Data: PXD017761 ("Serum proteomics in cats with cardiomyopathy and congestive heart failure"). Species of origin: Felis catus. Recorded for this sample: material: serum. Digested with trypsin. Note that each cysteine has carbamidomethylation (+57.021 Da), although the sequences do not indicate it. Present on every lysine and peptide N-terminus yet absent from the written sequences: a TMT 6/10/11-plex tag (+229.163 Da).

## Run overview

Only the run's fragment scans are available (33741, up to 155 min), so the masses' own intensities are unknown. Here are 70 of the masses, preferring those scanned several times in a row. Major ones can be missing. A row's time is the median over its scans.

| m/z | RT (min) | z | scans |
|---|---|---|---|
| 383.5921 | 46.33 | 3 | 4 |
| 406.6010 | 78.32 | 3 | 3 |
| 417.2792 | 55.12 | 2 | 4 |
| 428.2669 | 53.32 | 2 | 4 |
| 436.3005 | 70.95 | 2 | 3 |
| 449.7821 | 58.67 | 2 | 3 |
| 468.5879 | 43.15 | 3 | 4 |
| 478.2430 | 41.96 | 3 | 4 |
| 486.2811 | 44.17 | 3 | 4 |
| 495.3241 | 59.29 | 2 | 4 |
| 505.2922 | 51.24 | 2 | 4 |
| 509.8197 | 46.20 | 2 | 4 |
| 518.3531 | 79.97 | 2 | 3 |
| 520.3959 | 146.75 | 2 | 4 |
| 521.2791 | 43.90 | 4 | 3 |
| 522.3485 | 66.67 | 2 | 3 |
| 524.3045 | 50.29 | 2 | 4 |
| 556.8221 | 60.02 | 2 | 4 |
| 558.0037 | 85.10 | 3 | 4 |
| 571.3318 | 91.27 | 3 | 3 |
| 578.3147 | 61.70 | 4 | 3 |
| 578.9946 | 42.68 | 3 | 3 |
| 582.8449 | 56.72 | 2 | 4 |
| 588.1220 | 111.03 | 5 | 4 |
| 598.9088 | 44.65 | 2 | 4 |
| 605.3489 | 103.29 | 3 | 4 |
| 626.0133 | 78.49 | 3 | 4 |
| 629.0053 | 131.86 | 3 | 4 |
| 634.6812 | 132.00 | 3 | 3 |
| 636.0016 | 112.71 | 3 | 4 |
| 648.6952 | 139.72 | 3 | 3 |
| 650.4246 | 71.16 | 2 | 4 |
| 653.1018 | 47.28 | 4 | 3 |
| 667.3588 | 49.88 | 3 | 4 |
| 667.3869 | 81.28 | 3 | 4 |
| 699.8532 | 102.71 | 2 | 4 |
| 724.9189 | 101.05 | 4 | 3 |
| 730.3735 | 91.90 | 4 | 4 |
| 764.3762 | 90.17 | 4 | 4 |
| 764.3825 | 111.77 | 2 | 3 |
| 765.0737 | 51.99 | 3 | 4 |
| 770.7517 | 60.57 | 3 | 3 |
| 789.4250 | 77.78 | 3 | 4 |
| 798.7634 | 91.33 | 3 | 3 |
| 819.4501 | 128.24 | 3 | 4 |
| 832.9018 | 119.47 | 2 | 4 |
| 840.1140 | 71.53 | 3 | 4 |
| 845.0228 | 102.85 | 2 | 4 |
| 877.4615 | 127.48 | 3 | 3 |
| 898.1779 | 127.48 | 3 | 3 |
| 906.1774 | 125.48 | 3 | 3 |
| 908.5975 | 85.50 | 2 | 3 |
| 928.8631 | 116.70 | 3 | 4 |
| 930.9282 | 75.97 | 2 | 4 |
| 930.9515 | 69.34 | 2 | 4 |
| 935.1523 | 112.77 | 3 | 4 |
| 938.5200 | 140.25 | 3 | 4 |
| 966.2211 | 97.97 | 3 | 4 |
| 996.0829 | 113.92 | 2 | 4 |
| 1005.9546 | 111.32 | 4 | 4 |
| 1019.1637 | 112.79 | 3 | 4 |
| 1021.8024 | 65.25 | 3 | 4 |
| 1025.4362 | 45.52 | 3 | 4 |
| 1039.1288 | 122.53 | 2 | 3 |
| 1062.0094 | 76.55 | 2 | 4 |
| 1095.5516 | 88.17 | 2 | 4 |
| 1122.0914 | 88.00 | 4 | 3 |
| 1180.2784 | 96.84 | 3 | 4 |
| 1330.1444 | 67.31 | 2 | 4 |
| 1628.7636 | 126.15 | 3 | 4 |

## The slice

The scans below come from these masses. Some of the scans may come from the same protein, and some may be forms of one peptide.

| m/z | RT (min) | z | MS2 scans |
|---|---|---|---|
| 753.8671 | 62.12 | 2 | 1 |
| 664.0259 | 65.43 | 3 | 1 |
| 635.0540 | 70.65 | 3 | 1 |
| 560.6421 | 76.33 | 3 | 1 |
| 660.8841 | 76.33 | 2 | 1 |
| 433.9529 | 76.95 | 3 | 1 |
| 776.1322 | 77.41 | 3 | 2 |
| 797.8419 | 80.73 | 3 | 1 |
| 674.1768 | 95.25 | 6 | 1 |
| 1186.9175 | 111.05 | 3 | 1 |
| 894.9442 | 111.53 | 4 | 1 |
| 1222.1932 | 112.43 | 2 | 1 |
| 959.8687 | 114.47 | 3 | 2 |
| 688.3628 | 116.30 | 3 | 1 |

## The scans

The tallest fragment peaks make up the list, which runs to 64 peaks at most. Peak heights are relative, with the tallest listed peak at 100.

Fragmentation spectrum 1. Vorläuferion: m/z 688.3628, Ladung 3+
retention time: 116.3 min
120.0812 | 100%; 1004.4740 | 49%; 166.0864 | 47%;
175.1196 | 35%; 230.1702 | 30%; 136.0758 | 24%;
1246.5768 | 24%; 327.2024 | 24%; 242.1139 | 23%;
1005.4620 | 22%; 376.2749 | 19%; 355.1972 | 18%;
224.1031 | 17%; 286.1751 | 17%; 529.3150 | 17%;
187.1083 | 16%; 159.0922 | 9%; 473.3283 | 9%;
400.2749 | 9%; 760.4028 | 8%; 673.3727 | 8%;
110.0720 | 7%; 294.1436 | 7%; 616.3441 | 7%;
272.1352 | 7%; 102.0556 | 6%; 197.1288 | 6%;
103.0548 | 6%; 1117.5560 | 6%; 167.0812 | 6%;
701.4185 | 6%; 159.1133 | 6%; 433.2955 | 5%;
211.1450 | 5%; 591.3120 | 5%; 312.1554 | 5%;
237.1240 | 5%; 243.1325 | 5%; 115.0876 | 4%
Matched peaks: 166.0864 = y1 +F, 237.1240 = y2 +A, 591.3120 = y6, 400.2749 = b2 +GI, 529.3150 = b3 +E, 616.3441 = b4 +S, 673.3727 = b5 +G, 760.4028 = b6 +S, 1004.4740 = b8 +ED, 1117.5560 = b9 +L, 211.1450 = internal-LP, 224.1031 = internal-PSG-H2O, 242.1139 = internal-PSG, 243.1325 = internal-IE, 355.1972 = internal-LPSG, 102.0556 = immonium E, 120.0812 = immonium F, 230.1702 = tag ion
Rank 1: GIESGSEDLEILPSGLAF
Conf.: very high, 99%
Source protein: Paraoxonase (PON1, A0ABI7WBS0)

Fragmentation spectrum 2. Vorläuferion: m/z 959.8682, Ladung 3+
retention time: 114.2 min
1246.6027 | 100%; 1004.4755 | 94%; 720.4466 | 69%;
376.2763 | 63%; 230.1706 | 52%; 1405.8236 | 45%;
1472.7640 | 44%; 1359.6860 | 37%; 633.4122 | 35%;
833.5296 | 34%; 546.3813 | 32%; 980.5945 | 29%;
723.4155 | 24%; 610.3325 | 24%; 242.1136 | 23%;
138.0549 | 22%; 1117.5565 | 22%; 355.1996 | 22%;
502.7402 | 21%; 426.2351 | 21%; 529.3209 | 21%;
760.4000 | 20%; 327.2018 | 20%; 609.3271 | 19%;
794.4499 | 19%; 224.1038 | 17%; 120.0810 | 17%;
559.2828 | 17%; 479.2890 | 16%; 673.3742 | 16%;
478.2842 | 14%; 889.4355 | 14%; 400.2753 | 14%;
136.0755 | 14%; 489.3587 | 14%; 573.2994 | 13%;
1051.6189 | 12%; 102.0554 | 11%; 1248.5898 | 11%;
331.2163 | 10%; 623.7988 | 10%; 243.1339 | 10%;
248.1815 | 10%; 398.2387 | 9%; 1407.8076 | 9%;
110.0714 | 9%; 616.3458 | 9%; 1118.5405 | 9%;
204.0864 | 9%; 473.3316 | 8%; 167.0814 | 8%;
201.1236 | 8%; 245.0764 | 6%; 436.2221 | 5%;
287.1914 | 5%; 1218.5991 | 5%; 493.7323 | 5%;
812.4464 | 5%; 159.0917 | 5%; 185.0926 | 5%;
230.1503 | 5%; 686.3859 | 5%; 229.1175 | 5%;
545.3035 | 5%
Compared with scan 1, this peptide measures about 814.52 Da heavier. Shared peaks include scan 1's b2, b3, b4, b5, b6, b8 and b9. Moved by the same mass: that scan's y1 to 980.5945 (y7 here), y2 to 1051.6189 (y8 here), y6 to 1405.8236 (y12 here).
Matched peaks: 376.2763 = y1 +K, 489.3587 = y2 +L, 546.3813 = y3 +G, 633.4122 = y4 +S, 720.4466 = y5 +S, 833.5296 = y6 +I, 980.5945 = y7 +F, 1051.6189 = y8 +A, 1405.8236 = y12, 287.1914 = b1 +G, 400.2753 = b2 +I, 529.3209 = b3 +E, 616.3458 = b4 +S, 673.3742 = b5 +G, 760.4000 = b6 +S, 889.4355 = b7 +E, 1004.4755 = b8 +D, 1117.5565 = b9 +L, 1246.6027 = b10 +E, 1359.6860 = b11 +I, 1472.7640 = b12 +L, 1218.5991 = a10, 167.0814 = internal-PS-H2O, 185.0926 = internal-PS, 201.1236 = internal-IS, 224.1038 = internal-PSG-H2O, 229.1175 = internal-DL, 242.1136 = internal-PSG, 243.1339 = internal-IE, 245.0764 = internal-ED, 355.1996 = internal-LPSG, 426.2351 = internal-PSGLA, 573.2994 = internal-PSGLAF, 102.0554 = immonium E, 120.0810 = immonium F, 230.1706 = tag ion
Rank 1: GIESGSEDLEILPSGLAFISSGLK
Conf.: very high, 99%
Source protein: Paraoxonase (PON1, A0ABI7WBS0)

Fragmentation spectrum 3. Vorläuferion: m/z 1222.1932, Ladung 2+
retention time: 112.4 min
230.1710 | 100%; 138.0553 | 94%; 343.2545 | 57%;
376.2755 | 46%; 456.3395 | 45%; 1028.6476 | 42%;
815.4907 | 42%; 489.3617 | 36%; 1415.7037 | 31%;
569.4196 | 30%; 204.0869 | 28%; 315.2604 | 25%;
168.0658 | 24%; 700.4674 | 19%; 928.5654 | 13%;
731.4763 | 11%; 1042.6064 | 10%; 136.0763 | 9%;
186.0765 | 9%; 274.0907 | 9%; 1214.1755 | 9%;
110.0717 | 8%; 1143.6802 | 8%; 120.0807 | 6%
Matched peaks: 376.2755 = y1 +K, 489.3617 = y2 +L, 731.4763 = y4 +LE, 1028.6476 = y7 +PTV, 1143.6802 = y8 +D, 343.2545 = b1 +I, 456.3395 = b2 +L, 569.4196 = b3 +L, 700.4674 = b4 +M, 815.4907 = b5 +D, 928.5654 = b6 +L, 1042.6064 = b7 +N, 1415.7037 = b10 +EED, 315.2604 = a1, 230.1710 = tag ion
Rank 1: ILLMDLNEEDPTVLELK
Conf.: very high, 99%
Source protein: Paraoxonase (PON1, A0ABI7WBS0)

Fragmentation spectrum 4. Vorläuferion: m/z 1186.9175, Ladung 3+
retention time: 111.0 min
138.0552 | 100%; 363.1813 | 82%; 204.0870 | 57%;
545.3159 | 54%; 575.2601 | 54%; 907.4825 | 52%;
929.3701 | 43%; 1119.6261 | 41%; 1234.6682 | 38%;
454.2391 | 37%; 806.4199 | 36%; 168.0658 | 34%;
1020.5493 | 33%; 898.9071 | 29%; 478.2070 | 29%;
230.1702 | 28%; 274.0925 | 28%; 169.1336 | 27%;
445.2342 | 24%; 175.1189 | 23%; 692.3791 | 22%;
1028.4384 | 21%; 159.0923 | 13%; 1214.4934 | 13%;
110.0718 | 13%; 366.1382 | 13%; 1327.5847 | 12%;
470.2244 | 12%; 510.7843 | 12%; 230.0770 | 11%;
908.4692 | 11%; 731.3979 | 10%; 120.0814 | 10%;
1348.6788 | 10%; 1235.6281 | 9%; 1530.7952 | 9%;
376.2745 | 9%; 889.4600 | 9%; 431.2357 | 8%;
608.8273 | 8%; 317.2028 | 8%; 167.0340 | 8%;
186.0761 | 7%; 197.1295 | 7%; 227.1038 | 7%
Matched peaks: 175.1189 = y1 +R, 363.1813 = y3 +GM, 478.2070 = y4 +N[Deamidated], 575.2601 = y5 +P, 929.3701 = y8 +GCH, 1028.4384 = y9 +V, 1327.5847 = y11 +LW, 898.9071 = y16^2, 317.2028 = b1 +S, 545.3159 = b3 +LD, 692.3791 = b4 +F, 806.4199 = b5 +N, 907.4825 = b6 +T, 1020.5493 = b7 +L, 1119.6261 = b8 +V, 1234.6682 = b9 +D, 1348.6788 = b10 +N, 889.4600 = b6-H2O, 1530.7952 = b12-H2O, 169.1336 = internal-PV-CO, 197.1295 = internal-PV, 230.0770 = internal-DN, 470.2244 = internal-PVTGD, 110.0718 = immonium H, 120.0814 = immonium F, 159.0923 = immonium W, 230.1702 = tag ion
Rank 1: SLDFNTLVDNISVDPVTGDLWVGCHPN[Deamidated]GMR
Conf.: very high, 99%
Source protein: Paraoxonase (PON1, A0ABI7WBS0)

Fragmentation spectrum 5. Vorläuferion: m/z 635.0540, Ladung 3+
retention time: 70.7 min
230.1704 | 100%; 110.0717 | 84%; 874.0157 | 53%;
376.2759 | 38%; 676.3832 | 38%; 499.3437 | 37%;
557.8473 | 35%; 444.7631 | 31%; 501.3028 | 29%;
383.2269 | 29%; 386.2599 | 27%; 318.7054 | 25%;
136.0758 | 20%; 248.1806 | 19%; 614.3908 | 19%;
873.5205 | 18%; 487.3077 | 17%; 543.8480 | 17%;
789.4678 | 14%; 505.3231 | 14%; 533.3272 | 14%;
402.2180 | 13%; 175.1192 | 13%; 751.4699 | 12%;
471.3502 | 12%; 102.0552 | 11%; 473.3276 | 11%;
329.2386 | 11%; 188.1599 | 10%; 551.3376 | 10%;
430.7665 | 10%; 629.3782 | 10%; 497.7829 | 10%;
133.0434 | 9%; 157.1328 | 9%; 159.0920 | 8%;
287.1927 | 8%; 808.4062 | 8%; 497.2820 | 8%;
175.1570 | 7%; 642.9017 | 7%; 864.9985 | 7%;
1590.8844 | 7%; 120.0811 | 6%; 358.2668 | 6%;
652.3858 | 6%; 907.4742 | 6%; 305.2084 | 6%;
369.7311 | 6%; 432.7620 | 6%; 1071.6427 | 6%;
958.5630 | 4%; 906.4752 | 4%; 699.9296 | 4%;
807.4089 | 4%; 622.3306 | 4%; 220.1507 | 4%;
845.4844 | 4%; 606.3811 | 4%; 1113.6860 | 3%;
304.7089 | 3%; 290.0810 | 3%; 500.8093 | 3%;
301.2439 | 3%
Matched peaks: 376.2759 = y1 +K, 505.3231 = y2 +E, 676.3832 = y4 +GN, 789.4678 = y5 +I, 751.4699 = y9^2, 287.1927 = b1 +G, 402.2180 = b2 +D, 444.7631 = b4^2 +KE, 501.3028 = b5^2 +L, 557.8473 = b6^2 +L, 614.3908 = b7^2 +I, 642.9017 = b8^2 +G, 699.9296 = b9^2 +N, 358.2668 = y1-H2O, 487.3077 = y2-H2O, 629.3782 = prec-NH3^3, 102.0552 = immonium E, 230.1704 = tag ion
Rank 1: GDKELLIGNEK
Conf.: very high, 99%
Source protein: Fibrinogen alpha chain (FGA, A0ABI7Z0H7)

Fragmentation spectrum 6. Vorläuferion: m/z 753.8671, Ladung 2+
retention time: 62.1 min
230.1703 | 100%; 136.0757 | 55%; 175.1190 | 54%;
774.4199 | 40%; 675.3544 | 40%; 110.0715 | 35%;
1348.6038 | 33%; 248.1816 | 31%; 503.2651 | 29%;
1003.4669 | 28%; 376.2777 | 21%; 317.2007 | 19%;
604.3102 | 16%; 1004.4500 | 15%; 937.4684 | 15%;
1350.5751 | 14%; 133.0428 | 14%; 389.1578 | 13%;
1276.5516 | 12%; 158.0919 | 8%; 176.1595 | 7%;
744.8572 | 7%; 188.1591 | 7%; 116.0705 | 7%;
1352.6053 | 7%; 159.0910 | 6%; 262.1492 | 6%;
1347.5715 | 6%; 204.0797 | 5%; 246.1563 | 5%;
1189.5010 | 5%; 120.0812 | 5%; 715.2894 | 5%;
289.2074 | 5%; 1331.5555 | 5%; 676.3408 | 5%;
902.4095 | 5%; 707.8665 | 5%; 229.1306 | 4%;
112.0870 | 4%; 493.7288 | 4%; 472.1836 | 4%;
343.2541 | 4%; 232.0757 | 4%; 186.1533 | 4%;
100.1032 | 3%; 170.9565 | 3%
Matched peaks: 175.1190 = y1 +R, 246.1563 = y2 +A, 902.4095 = y7, 1003.4669 = y8 +T, 317.2007 = b1 +S, 503.2651 = b3 +AD, 604.3102 = b4 +T, 675.3544 = b5 +A, 774.4199 = b6 +V, 937.4684 = b7 +Y, 158.0919 = y1-NH3, 229.1306 = y2-NH3, 389.1578 = y3-NH3, 715.2894 = y5-NH3, 493.7288 = y8-NH3^2, 289.2074 = a1, 744.8572 = prec-NH3^2, 204.0797 = internal-CA-CO, 232.0757 = internal-CA, 112.0870 = immonium R-NH3, 133.0428 = immonium C(cam), 136.0757 = immonium Y, 230.1703 = tag ion
Rank 1: SADTAVYYCAR selected as M+1
Conf.: very high, 99%
Source protein: Ig-like domain-containing protein (A0ABI7X0T6)

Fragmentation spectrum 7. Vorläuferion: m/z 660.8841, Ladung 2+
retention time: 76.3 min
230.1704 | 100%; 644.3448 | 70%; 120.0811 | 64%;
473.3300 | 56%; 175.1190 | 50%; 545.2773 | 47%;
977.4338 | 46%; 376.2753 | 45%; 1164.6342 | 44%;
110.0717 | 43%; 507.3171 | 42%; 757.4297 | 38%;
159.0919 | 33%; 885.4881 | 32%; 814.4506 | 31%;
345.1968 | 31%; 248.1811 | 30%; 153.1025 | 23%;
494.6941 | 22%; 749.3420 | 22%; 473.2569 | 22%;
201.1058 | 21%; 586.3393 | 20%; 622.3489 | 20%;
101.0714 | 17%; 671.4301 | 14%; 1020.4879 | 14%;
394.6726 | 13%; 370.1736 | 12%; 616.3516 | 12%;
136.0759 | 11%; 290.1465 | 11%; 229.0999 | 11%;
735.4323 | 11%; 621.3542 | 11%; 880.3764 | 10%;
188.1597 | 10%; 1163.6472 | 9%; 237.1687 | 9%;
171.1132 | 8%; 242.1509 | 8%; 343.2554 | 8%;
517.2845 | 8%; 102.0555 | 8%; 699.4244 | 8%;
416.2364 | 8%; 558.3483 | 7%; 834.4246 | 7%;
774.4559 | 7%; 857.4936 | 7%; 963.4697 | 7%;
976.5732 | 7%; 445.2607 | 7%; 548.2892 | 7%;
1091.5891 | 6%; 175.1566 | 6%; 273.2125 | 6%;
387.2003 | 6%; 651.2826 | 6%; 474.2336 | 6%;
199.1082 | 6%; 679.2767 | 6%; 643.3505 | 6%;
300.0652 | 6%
Matched peaks: 376.2753 = y1 +K, 507.3171 = y2 +M, 622.3489 = y3 +D, 735.4323 = y4 +I, 976.5732 = y6 +QL, 345.1968 = b1 +D, 473.2569 = b2 +Q, 586.3393 = b3 +L, 699.4244 = b4 +I, 814.4506 = b5 +D, 445.2607 = a2, 558.3483 = a3, 671.4301 = a4, 101.0714 = immonium Q, 230.1704 = tag ion
Rank 1: DQLIDMK
Conf.: very high, 98%
Source protein: Fibrinogen alpha chain (FGA, A0ABI7Z0H7)

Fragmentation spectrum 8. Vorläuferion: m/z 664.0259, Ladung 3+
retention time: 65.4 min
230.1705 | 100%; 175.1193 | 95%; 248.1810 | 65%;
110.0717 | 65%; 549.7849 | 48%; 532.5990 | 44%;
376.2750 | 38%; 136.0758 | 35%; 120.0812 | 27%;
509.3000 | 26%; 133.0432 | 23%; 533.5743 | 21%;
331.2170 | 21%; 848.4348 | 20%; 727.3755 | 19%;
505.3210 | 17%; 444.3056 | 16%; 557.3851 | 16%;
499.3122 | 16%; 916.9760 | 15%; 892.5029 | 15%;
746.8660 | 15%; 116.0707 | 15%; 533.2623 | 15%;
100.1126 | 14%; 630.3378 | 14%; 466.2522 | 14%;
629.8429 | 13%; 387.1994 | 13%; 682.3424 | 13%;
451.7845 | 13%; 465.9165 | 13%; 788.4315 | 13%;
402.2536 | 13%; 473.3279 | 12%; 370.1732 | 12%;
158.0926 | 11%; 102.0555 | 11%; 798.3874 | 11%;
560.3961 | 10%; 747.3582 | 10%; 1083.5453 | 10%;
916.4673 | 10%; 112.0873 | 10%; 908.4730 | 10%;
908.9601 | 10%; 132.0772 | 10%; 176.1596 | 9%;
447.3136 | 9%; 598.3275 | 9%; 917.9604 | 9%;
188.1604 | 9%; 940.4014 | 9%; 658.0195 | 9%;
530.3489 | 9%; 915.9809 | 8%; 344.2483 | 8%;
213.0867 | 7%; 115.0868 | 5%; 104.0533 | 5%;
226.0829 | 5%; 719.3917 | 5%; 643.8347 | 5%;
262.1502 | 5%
Matched peaks: 175.1193 = y1 +R, 387.1994 = y3 +PD, 727.3755 = y7, 331.2170 = b1 +T, 444.3056 = b2 +I, 557.3851 = b3 +I, 908.4730 = b15^2, 158.0926 = y1-NH3, 370.1732 = y3-NH3, 658.0195 = prec-H2O^3, 112.0873 = immonium R-NH3, 136.0758 = immonium Y, 230.1705 = tag ion
Rank 1: TIIYSNAN[Deamidated]RPSGVPDR
Conf.: very low, 30%
Could also be: TIIYSN[Deamidated]ANRPSGVPDR - very low, 25%
The fragments leave the site open.
Source protein: Ig lambda variable (A0A291NH85), if the peptide is right

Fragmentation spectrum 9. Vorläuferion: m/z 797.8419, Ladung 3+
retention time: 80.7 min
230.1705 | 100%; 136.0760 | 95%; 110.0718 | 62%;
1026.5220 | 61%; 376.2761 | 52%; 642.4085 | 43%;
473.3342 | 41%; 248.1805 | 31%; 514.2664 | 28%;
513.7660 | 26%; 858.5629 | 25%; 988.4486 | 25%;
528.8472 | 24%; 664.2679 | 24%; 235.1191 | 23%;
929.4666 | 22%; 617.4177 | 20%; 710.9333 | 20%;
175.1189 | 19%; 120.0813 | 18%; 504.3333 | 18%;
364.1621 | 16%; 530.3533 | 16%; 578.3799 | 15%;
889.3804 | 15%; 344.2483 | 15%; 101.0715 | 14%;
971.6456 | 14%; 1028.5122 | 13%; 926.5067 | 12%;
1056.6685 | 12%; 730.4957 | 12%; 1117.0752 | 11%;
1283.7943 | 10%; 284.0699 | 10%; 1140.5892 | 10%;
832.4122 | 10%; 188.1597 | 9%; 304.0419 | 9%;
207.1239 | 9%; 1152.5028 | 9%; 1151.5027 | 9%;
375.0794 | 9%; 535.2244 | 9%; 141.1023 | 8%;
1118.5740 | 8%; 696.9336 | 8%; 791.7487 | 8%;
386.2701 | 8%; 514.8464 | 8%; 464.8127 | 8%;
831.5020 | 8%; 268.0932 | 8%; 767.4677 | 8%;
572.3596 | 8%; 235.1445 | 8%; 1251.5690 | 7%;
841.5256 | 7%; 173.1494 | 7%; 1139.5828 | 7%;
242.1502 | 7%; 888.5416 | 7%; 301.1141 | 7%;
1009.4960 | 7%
Matched peaks: 376.2761 = y1 +K, 504.3333 = y2 +Q, 617.4177 = y3 +L, 730.4957 = y4 +L, 858.5629 = y5 +Q, 971.6456 = y6 +I, 464.8127 = b4^2, 1056.6685 = b5 +Q, 528.8472 = b5^2, 578.3799 = b6^2 +V, 1283.7943 = b7 +Q, 642.4085 = b7^2, 710.9333 = b8^2 +H, 767.4677 = b9^2 +I, 831.5020 = b10^2 +Q, 841.5256 = y5-NH3, 101.0715 = immonium Q, 110.0718 = immonium H, 230.1705 = tag ion
Rank 1: KVLEQVQHIQLLQK
Conf.: very high, 99%
Source protein: Fibrinogen alpha chain (FGA, A0ABI7Z0H7)

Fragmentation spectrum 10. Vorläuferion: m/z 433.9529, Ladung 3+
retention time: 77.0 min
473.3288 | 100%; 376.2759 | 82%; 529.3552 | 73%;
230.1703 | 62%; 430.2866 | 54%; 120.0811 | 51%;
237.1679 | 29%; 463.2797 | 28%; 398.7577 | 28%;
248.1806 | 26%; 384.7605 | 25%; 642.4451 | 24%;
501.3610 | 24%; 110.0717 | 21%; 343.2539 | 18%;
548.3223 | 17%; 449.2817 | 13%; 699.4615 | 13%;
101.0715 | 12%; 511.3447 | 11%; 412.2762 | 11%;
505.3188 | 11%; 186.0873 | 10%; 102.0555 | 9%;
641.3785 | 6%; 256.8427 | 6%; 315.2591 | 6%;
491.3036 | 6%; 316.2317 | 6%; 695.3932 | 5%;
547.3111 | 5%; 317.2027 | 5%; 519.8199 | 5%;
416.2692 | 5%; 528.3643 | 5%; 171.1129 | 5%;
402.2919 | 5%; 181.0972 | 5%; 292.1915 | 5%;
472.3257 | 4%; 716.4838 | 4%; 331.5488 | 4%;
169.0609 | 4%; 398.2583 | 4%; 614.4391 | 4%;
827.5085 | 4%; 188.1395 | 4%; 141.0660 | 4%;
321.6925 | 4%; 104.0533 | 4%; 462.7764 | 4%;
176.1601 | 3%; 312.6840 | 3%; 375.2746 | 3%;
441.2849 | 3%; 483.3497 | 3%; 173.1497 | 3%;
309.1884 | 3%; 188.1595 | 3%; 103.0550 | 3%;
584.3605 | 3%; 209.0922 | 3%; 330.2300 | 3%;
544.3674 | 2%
Matched peaks: 376.2759 = y1 +K, 473.3288 = y2 +P, 237.1679 = y2^2, 430.2866 = b2 +VT, 529.3552 = b3 +V, 642.4451 = b4 +L, 699.4615 = b5 +G, 584.3605 = y3-NH3, 641.3785 = y4-NH3, 412.2762 = b2-H2O, 511.3447 = b3-H2O, 402.2919 = a2, 501.3610 = a3, 171.1129 = internal-LG, 186.0873 = internal-GQ, 101.0715 = immonium Q, 230.1703 = tag ion
Rank 1: VTVLGQPK
Conf.: very high, 99%
Source protein: Ig lambda variable (A0A291NH85)

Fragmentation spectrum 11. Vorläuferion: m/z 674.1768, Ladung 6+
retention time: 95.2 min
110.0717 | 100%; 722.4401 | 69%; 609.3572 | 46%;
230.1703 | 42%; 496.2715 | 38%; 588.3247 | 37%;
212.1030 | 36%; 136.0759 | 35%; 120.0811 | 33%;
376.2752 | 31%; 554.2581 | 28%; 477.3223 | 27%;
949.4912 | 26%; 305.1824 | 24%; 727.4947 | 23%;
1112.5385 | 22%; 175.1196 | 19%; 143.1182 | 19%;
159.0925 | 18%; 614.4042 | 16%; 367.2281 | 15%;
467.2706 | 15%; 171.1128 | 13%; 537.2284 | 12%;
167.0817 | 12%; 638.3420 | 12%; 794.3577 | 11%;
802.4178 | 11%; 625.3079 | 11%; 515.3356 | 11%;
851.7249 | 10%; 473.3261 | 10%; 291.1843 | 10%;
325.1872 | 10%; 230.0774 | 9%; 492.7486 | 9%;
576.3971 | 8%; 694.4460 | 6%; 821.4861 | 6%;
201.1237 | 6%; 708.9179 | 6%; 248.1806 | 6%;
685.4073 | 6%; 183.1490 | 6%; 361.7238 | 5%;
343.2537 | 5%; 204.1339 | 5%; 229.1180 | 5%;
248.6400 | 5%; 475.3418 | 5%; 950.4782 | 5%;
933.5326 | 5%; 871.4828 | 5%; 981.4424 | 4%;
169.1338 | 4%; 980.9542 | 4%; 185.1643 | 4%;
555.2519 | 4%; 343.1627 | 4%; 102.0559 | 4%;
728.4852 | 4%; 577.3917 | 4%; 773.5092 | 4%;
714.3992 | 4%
Matched peaks: 175.1196 = y1 +R, 588.3247 = y4 +HYL, 802.4178 = y6 +VD, 949.4912 = y7 +F, 1112.5385 = y8 +Y, 625.3079 = y9^2 +H, 980.9542 = y15^2, 794.3577 = y19^3, 367.2281 = b1 +H, 496.2715 = b2 +E, 248.6400 = b2^2, 609.3572 = b3 +L, 305.1824 = b3^2, 722.4401 = b4 +L, 361.7238 = b4^2, 933.5326 = b6 +PN, 467.2706 = b6^2, 638.3420 = b9^2 +LND, 694.4460 = a4, 143.1182 = internal-VA-CO, 171.1128 = internal-VA, 201.1237 = internal-DI-CO, 212.1030 = internal-PN, 229.1180 = internal-DI, 230.0774 = internal-ND, 325.1872 = internal-LPN, 343.1627 = internal-LND, 554.2581 = internal-PNLND, 102.0559 = immonium E, 110.0717 = immonium H, 120.0811 = immonium F, 136.0759 = immonium Y, 230.1703 = tag ion
Rank 1: HELLPNLNDIVAVGPEHFYATNDHYFVDHYLR selected as M+2
Conf.: high, 85%
Source protein: Paraoxonase (PON1, A0ABI7WBS0)

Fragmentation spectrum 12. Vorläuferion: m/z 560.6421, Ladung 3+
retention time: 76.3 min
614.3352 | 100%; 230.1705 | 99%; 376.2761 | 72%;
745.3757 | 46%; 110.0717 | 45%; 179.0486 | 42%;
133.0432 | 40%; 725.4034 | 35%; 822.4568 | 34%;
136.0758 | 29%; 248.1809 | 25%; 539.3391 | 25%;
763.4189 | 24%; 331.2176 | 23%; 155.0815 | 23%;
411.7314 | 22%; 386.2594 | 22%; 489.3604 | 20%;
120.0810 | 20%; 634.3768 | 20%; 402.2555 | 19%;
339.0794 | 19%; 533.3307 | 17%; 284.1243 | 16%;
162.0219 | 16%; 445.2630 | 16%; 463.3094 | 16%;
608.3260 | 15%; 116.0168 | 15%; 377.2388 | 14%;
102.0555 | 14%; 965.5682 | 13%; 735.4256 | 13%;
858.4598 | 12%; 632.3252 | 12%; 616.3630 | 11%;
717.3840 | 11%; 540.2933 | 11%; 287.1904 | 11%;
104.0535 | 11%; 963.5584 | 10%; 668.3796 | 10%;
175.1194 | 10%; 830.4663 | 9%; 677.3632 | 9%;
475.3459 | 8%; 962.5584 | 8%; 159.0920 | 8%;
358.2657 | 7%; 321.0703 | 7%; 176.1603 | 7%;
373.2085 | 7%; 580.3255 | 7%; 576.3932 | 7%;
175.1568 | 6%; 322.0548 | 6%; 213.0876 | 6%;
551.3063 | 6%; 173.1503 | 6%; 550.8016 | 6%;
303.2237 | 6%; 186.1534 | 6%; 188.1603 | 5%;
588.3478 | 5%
Matched peaks: 376.2761 = y1 +K, 539.3391 = y2 +Y, 668.3796 = y3 +E, 725.4034 = y4 +G, 822.4568 = y5 +P, 411.7314 = y5^2, 331.2176 = b1 +T, 402.2555 = b2 +A, 614.3352 = b4 +PD, 745.3757 = b5 +M, 858.4598 = b6 +I, 358.2657 = y1-H2O, 303.2237 = a1, 717.3840 = a5, 830.4663 = a6, 284.1243 = internal-APD, 102.0555 = immonium E, 104.0535 = immonium M, 136.0758 = immonium Y, 230.1705 = tag ion
Rank 1: TAPDMIPGEYK
Conf.: very high, 99%
Source protein: Fibrinogen alpha chain (FGA, A0ABI7Z0H7)

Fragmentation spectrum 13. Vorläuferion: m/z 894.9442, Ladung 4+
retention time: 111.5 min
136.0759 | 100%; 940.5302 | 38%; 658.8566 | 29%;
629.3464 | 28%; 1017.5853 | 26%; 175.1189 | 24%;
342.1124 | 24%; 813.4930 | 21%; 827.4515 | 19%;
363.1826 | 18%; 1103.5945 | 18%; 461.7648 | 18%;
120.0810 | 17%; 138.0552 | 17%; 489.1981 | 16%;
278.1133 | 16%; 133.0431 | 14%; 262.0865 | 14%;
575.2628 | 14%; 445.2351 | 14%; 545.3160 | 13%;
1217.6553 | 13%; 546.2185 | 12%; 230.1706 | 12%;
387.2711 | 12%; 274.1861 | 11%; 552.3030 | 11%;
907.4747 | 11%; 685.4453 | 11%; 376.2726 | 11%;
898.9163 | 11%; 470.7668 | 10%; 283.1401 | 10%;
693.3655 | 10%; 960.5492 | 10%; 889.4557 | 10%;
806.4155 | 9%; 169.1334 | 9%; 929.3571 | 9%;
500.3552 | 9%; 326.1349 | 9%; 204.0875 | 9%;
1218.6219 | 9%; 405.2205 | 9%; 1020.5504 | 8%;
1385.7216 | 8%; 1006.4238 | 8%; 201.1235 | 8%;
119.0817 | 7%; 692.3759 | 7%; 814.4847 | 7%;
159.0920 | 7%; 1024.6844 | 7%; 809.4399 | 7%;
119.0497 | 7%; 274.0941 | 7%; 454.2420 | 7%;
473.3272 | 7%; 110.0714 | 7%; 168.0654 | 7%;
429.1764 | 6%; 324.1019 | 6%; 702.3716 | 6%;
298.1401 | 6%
Matched peaks: 175.1189 = y1 +R, 545.3160 = b3 +SLD, 692.3759 = b4 +F, 806.4155 = b5 +N, 907.4747 = b6 +T, 1020.5504 = b7 +L, 889.4557 = b6-H2O, 110.0714 = immonium H, 120.0810 = immonium F, 133.0431 = immonium C(cam), 159.0920 = immonium W, 230.1706 = tag ion
Rank 1: SLDFNTLVDNISVDPVTGDLWVGCHPNGM[Oxidation]R selected as M+3
Conf.: very low, 20%
Could also be: SLDFNTLVDNISVDPVTGDLWVGCH[Oxidation]PNGMR selected as M+3 - very low, 15%; SLDFNTLVDNISVDPVTGDLWVGCHP[Oxidation]NGMR selected as M+3 - very low, 10%; SLDFNTLVDNISVDP[Oxidation]VTGDLWVGCHPNGMR selected as M+3 - very low, 10%
The fragments leave the site open.
Source protein: Paraoxonase (PON1, A0ABI7WBS0), if the peptide is right

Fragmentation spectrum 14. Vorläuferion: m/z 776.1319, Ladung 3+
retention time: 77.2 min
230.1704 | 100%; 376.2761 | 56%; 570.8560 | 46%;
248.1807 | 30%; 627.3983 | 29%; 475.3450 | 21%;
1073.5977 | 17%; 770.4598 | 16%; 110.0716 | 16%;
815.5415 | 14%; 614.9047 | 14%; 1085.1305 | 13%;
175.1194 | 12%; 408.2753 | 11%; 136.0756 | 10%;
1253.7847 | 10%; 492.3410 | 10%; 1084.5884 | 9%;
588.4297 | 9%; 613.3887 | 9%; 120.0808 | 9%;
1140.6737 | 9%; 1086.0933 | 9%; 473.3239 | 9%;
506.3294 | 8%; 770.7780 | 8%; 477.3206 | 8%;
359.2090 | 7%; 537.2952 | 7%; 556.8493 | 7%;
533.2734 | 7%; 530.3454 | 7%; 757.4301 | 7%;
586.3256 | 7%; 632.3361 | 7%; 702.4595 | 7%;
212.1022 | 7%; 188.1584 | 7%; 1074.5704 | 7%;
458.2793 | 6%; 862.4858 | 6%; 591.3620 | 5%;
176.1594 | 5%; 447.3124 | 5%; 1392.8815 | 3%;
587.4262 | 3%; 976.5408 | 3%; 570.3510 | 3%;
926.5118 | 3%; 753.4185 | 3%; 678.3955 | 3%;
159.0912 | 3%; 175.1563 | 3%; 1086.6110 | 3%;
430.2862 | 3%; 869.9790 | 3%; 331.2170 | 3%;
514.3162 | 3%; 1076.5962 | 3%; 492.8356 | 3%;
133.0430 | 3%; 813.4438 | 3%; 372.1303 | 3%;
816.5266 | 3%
Matched peaks: 376.2761 = y1 +K, 475.3450 = y2 +V, 588.4297 = y3 +L, 702.4595 = y4 +N, 862.4858 = y5 +C, 976.5408 = y6 +N, 1073.5977 = y7 +P, 537.2952 = y7^2, 359.2090 = b1 +E, 458.2793 = b2 +V, 815.5415 = b3 +K, 408.2753 = b3^2, 506.3294 = b5^2 +PV, 570.8560 = b6^2 +E, 1253.7847 = b7 +L, 627.3983 = b7^2, 869.9790 = b11^2, 926.5118 = b12^2 +L, 331.2170 = a1, 430.2862 = a2, 770.4598 = prec-NH3^3, 212.1022 = internal-PN, 372.1303 = internal-PNC, 133.0430 = immonium C(cam), 230.1704 = tag ion
Rank 1: EVKPVELPNCNLVK
Conf.: very high, 99%
Source protein: Paraoxonase (PON1, A0ABI7WBS0)

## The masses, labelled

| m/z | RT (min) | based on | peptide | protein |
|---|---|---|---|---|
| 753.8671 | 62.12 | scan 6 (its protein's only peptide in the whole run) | SADTAVYYCAR selected as M+1 | Ig-like domain-containing protein (A0ABI7X0T6) (rests on one peptide) |
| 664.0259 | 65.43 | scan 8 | TIIYSNAN[Deamidated]RPSGVPDR (only a guess) | Ig lambda variable (A0A291NH85), if the peptide is right |
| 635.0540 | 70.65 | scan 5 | GDKELLIGNEK | FGA |
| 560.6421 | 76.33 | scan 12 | TAPDMIPGEYK | FGA |
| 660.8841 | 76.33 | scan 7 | DQLIDMK | FGA |
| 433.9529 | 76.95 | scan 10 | VTVLGQPK | Ig lambda variable (A0A291NH85) |
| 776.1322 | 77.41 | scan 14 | EVKPVELPNCNLVK | PON1 |
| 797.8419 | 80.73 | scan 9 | KVLEQVQHIQLLQK | FGA |
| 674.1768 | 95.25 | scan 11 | HELLPNLNDIVAVGPEHFYATNDHYFVDHYLR selected as M+2 | PON1 |
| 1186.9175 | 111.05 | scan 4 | SLDFNTLVDNISVDPVTGDLWVGCHPN[Deamidated]GMR | PON1 |
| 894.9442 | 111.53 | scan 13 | SLDFNTLVDNISVDPVTGDLWVGCHPNGM[Oxidation]R selected as M+3 (only a guess) | PON1, if the peptide is right |
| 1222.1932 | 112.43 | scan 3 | ILLMDLNEEDPTVLELK | PON1 |
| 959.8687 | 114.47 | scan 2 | GIESGSEDLEILPSGLAFISSGLK | PON1 |
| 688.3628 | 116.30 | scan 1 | GIESGSEDLEILPSGLAF | PON1 |

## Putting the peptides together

- Scans 1, 2, 3, 4, 11 and 14: 6 peptides of Paraoxonase (PON1, A0ABI7WBS0). These scans cover residues 33-70, 85-101, 161-192 and 261-290 of its 333 residues. Scan 13 may belong here too.
- Scans 5, 7, 9 and 12: 4 peptides of Fibrinogen alpha chain (FGA, A0ABI7Z0H7). These scans cover residues 144-157, 161-167, 228-238 and 482-492 of its 901 residues.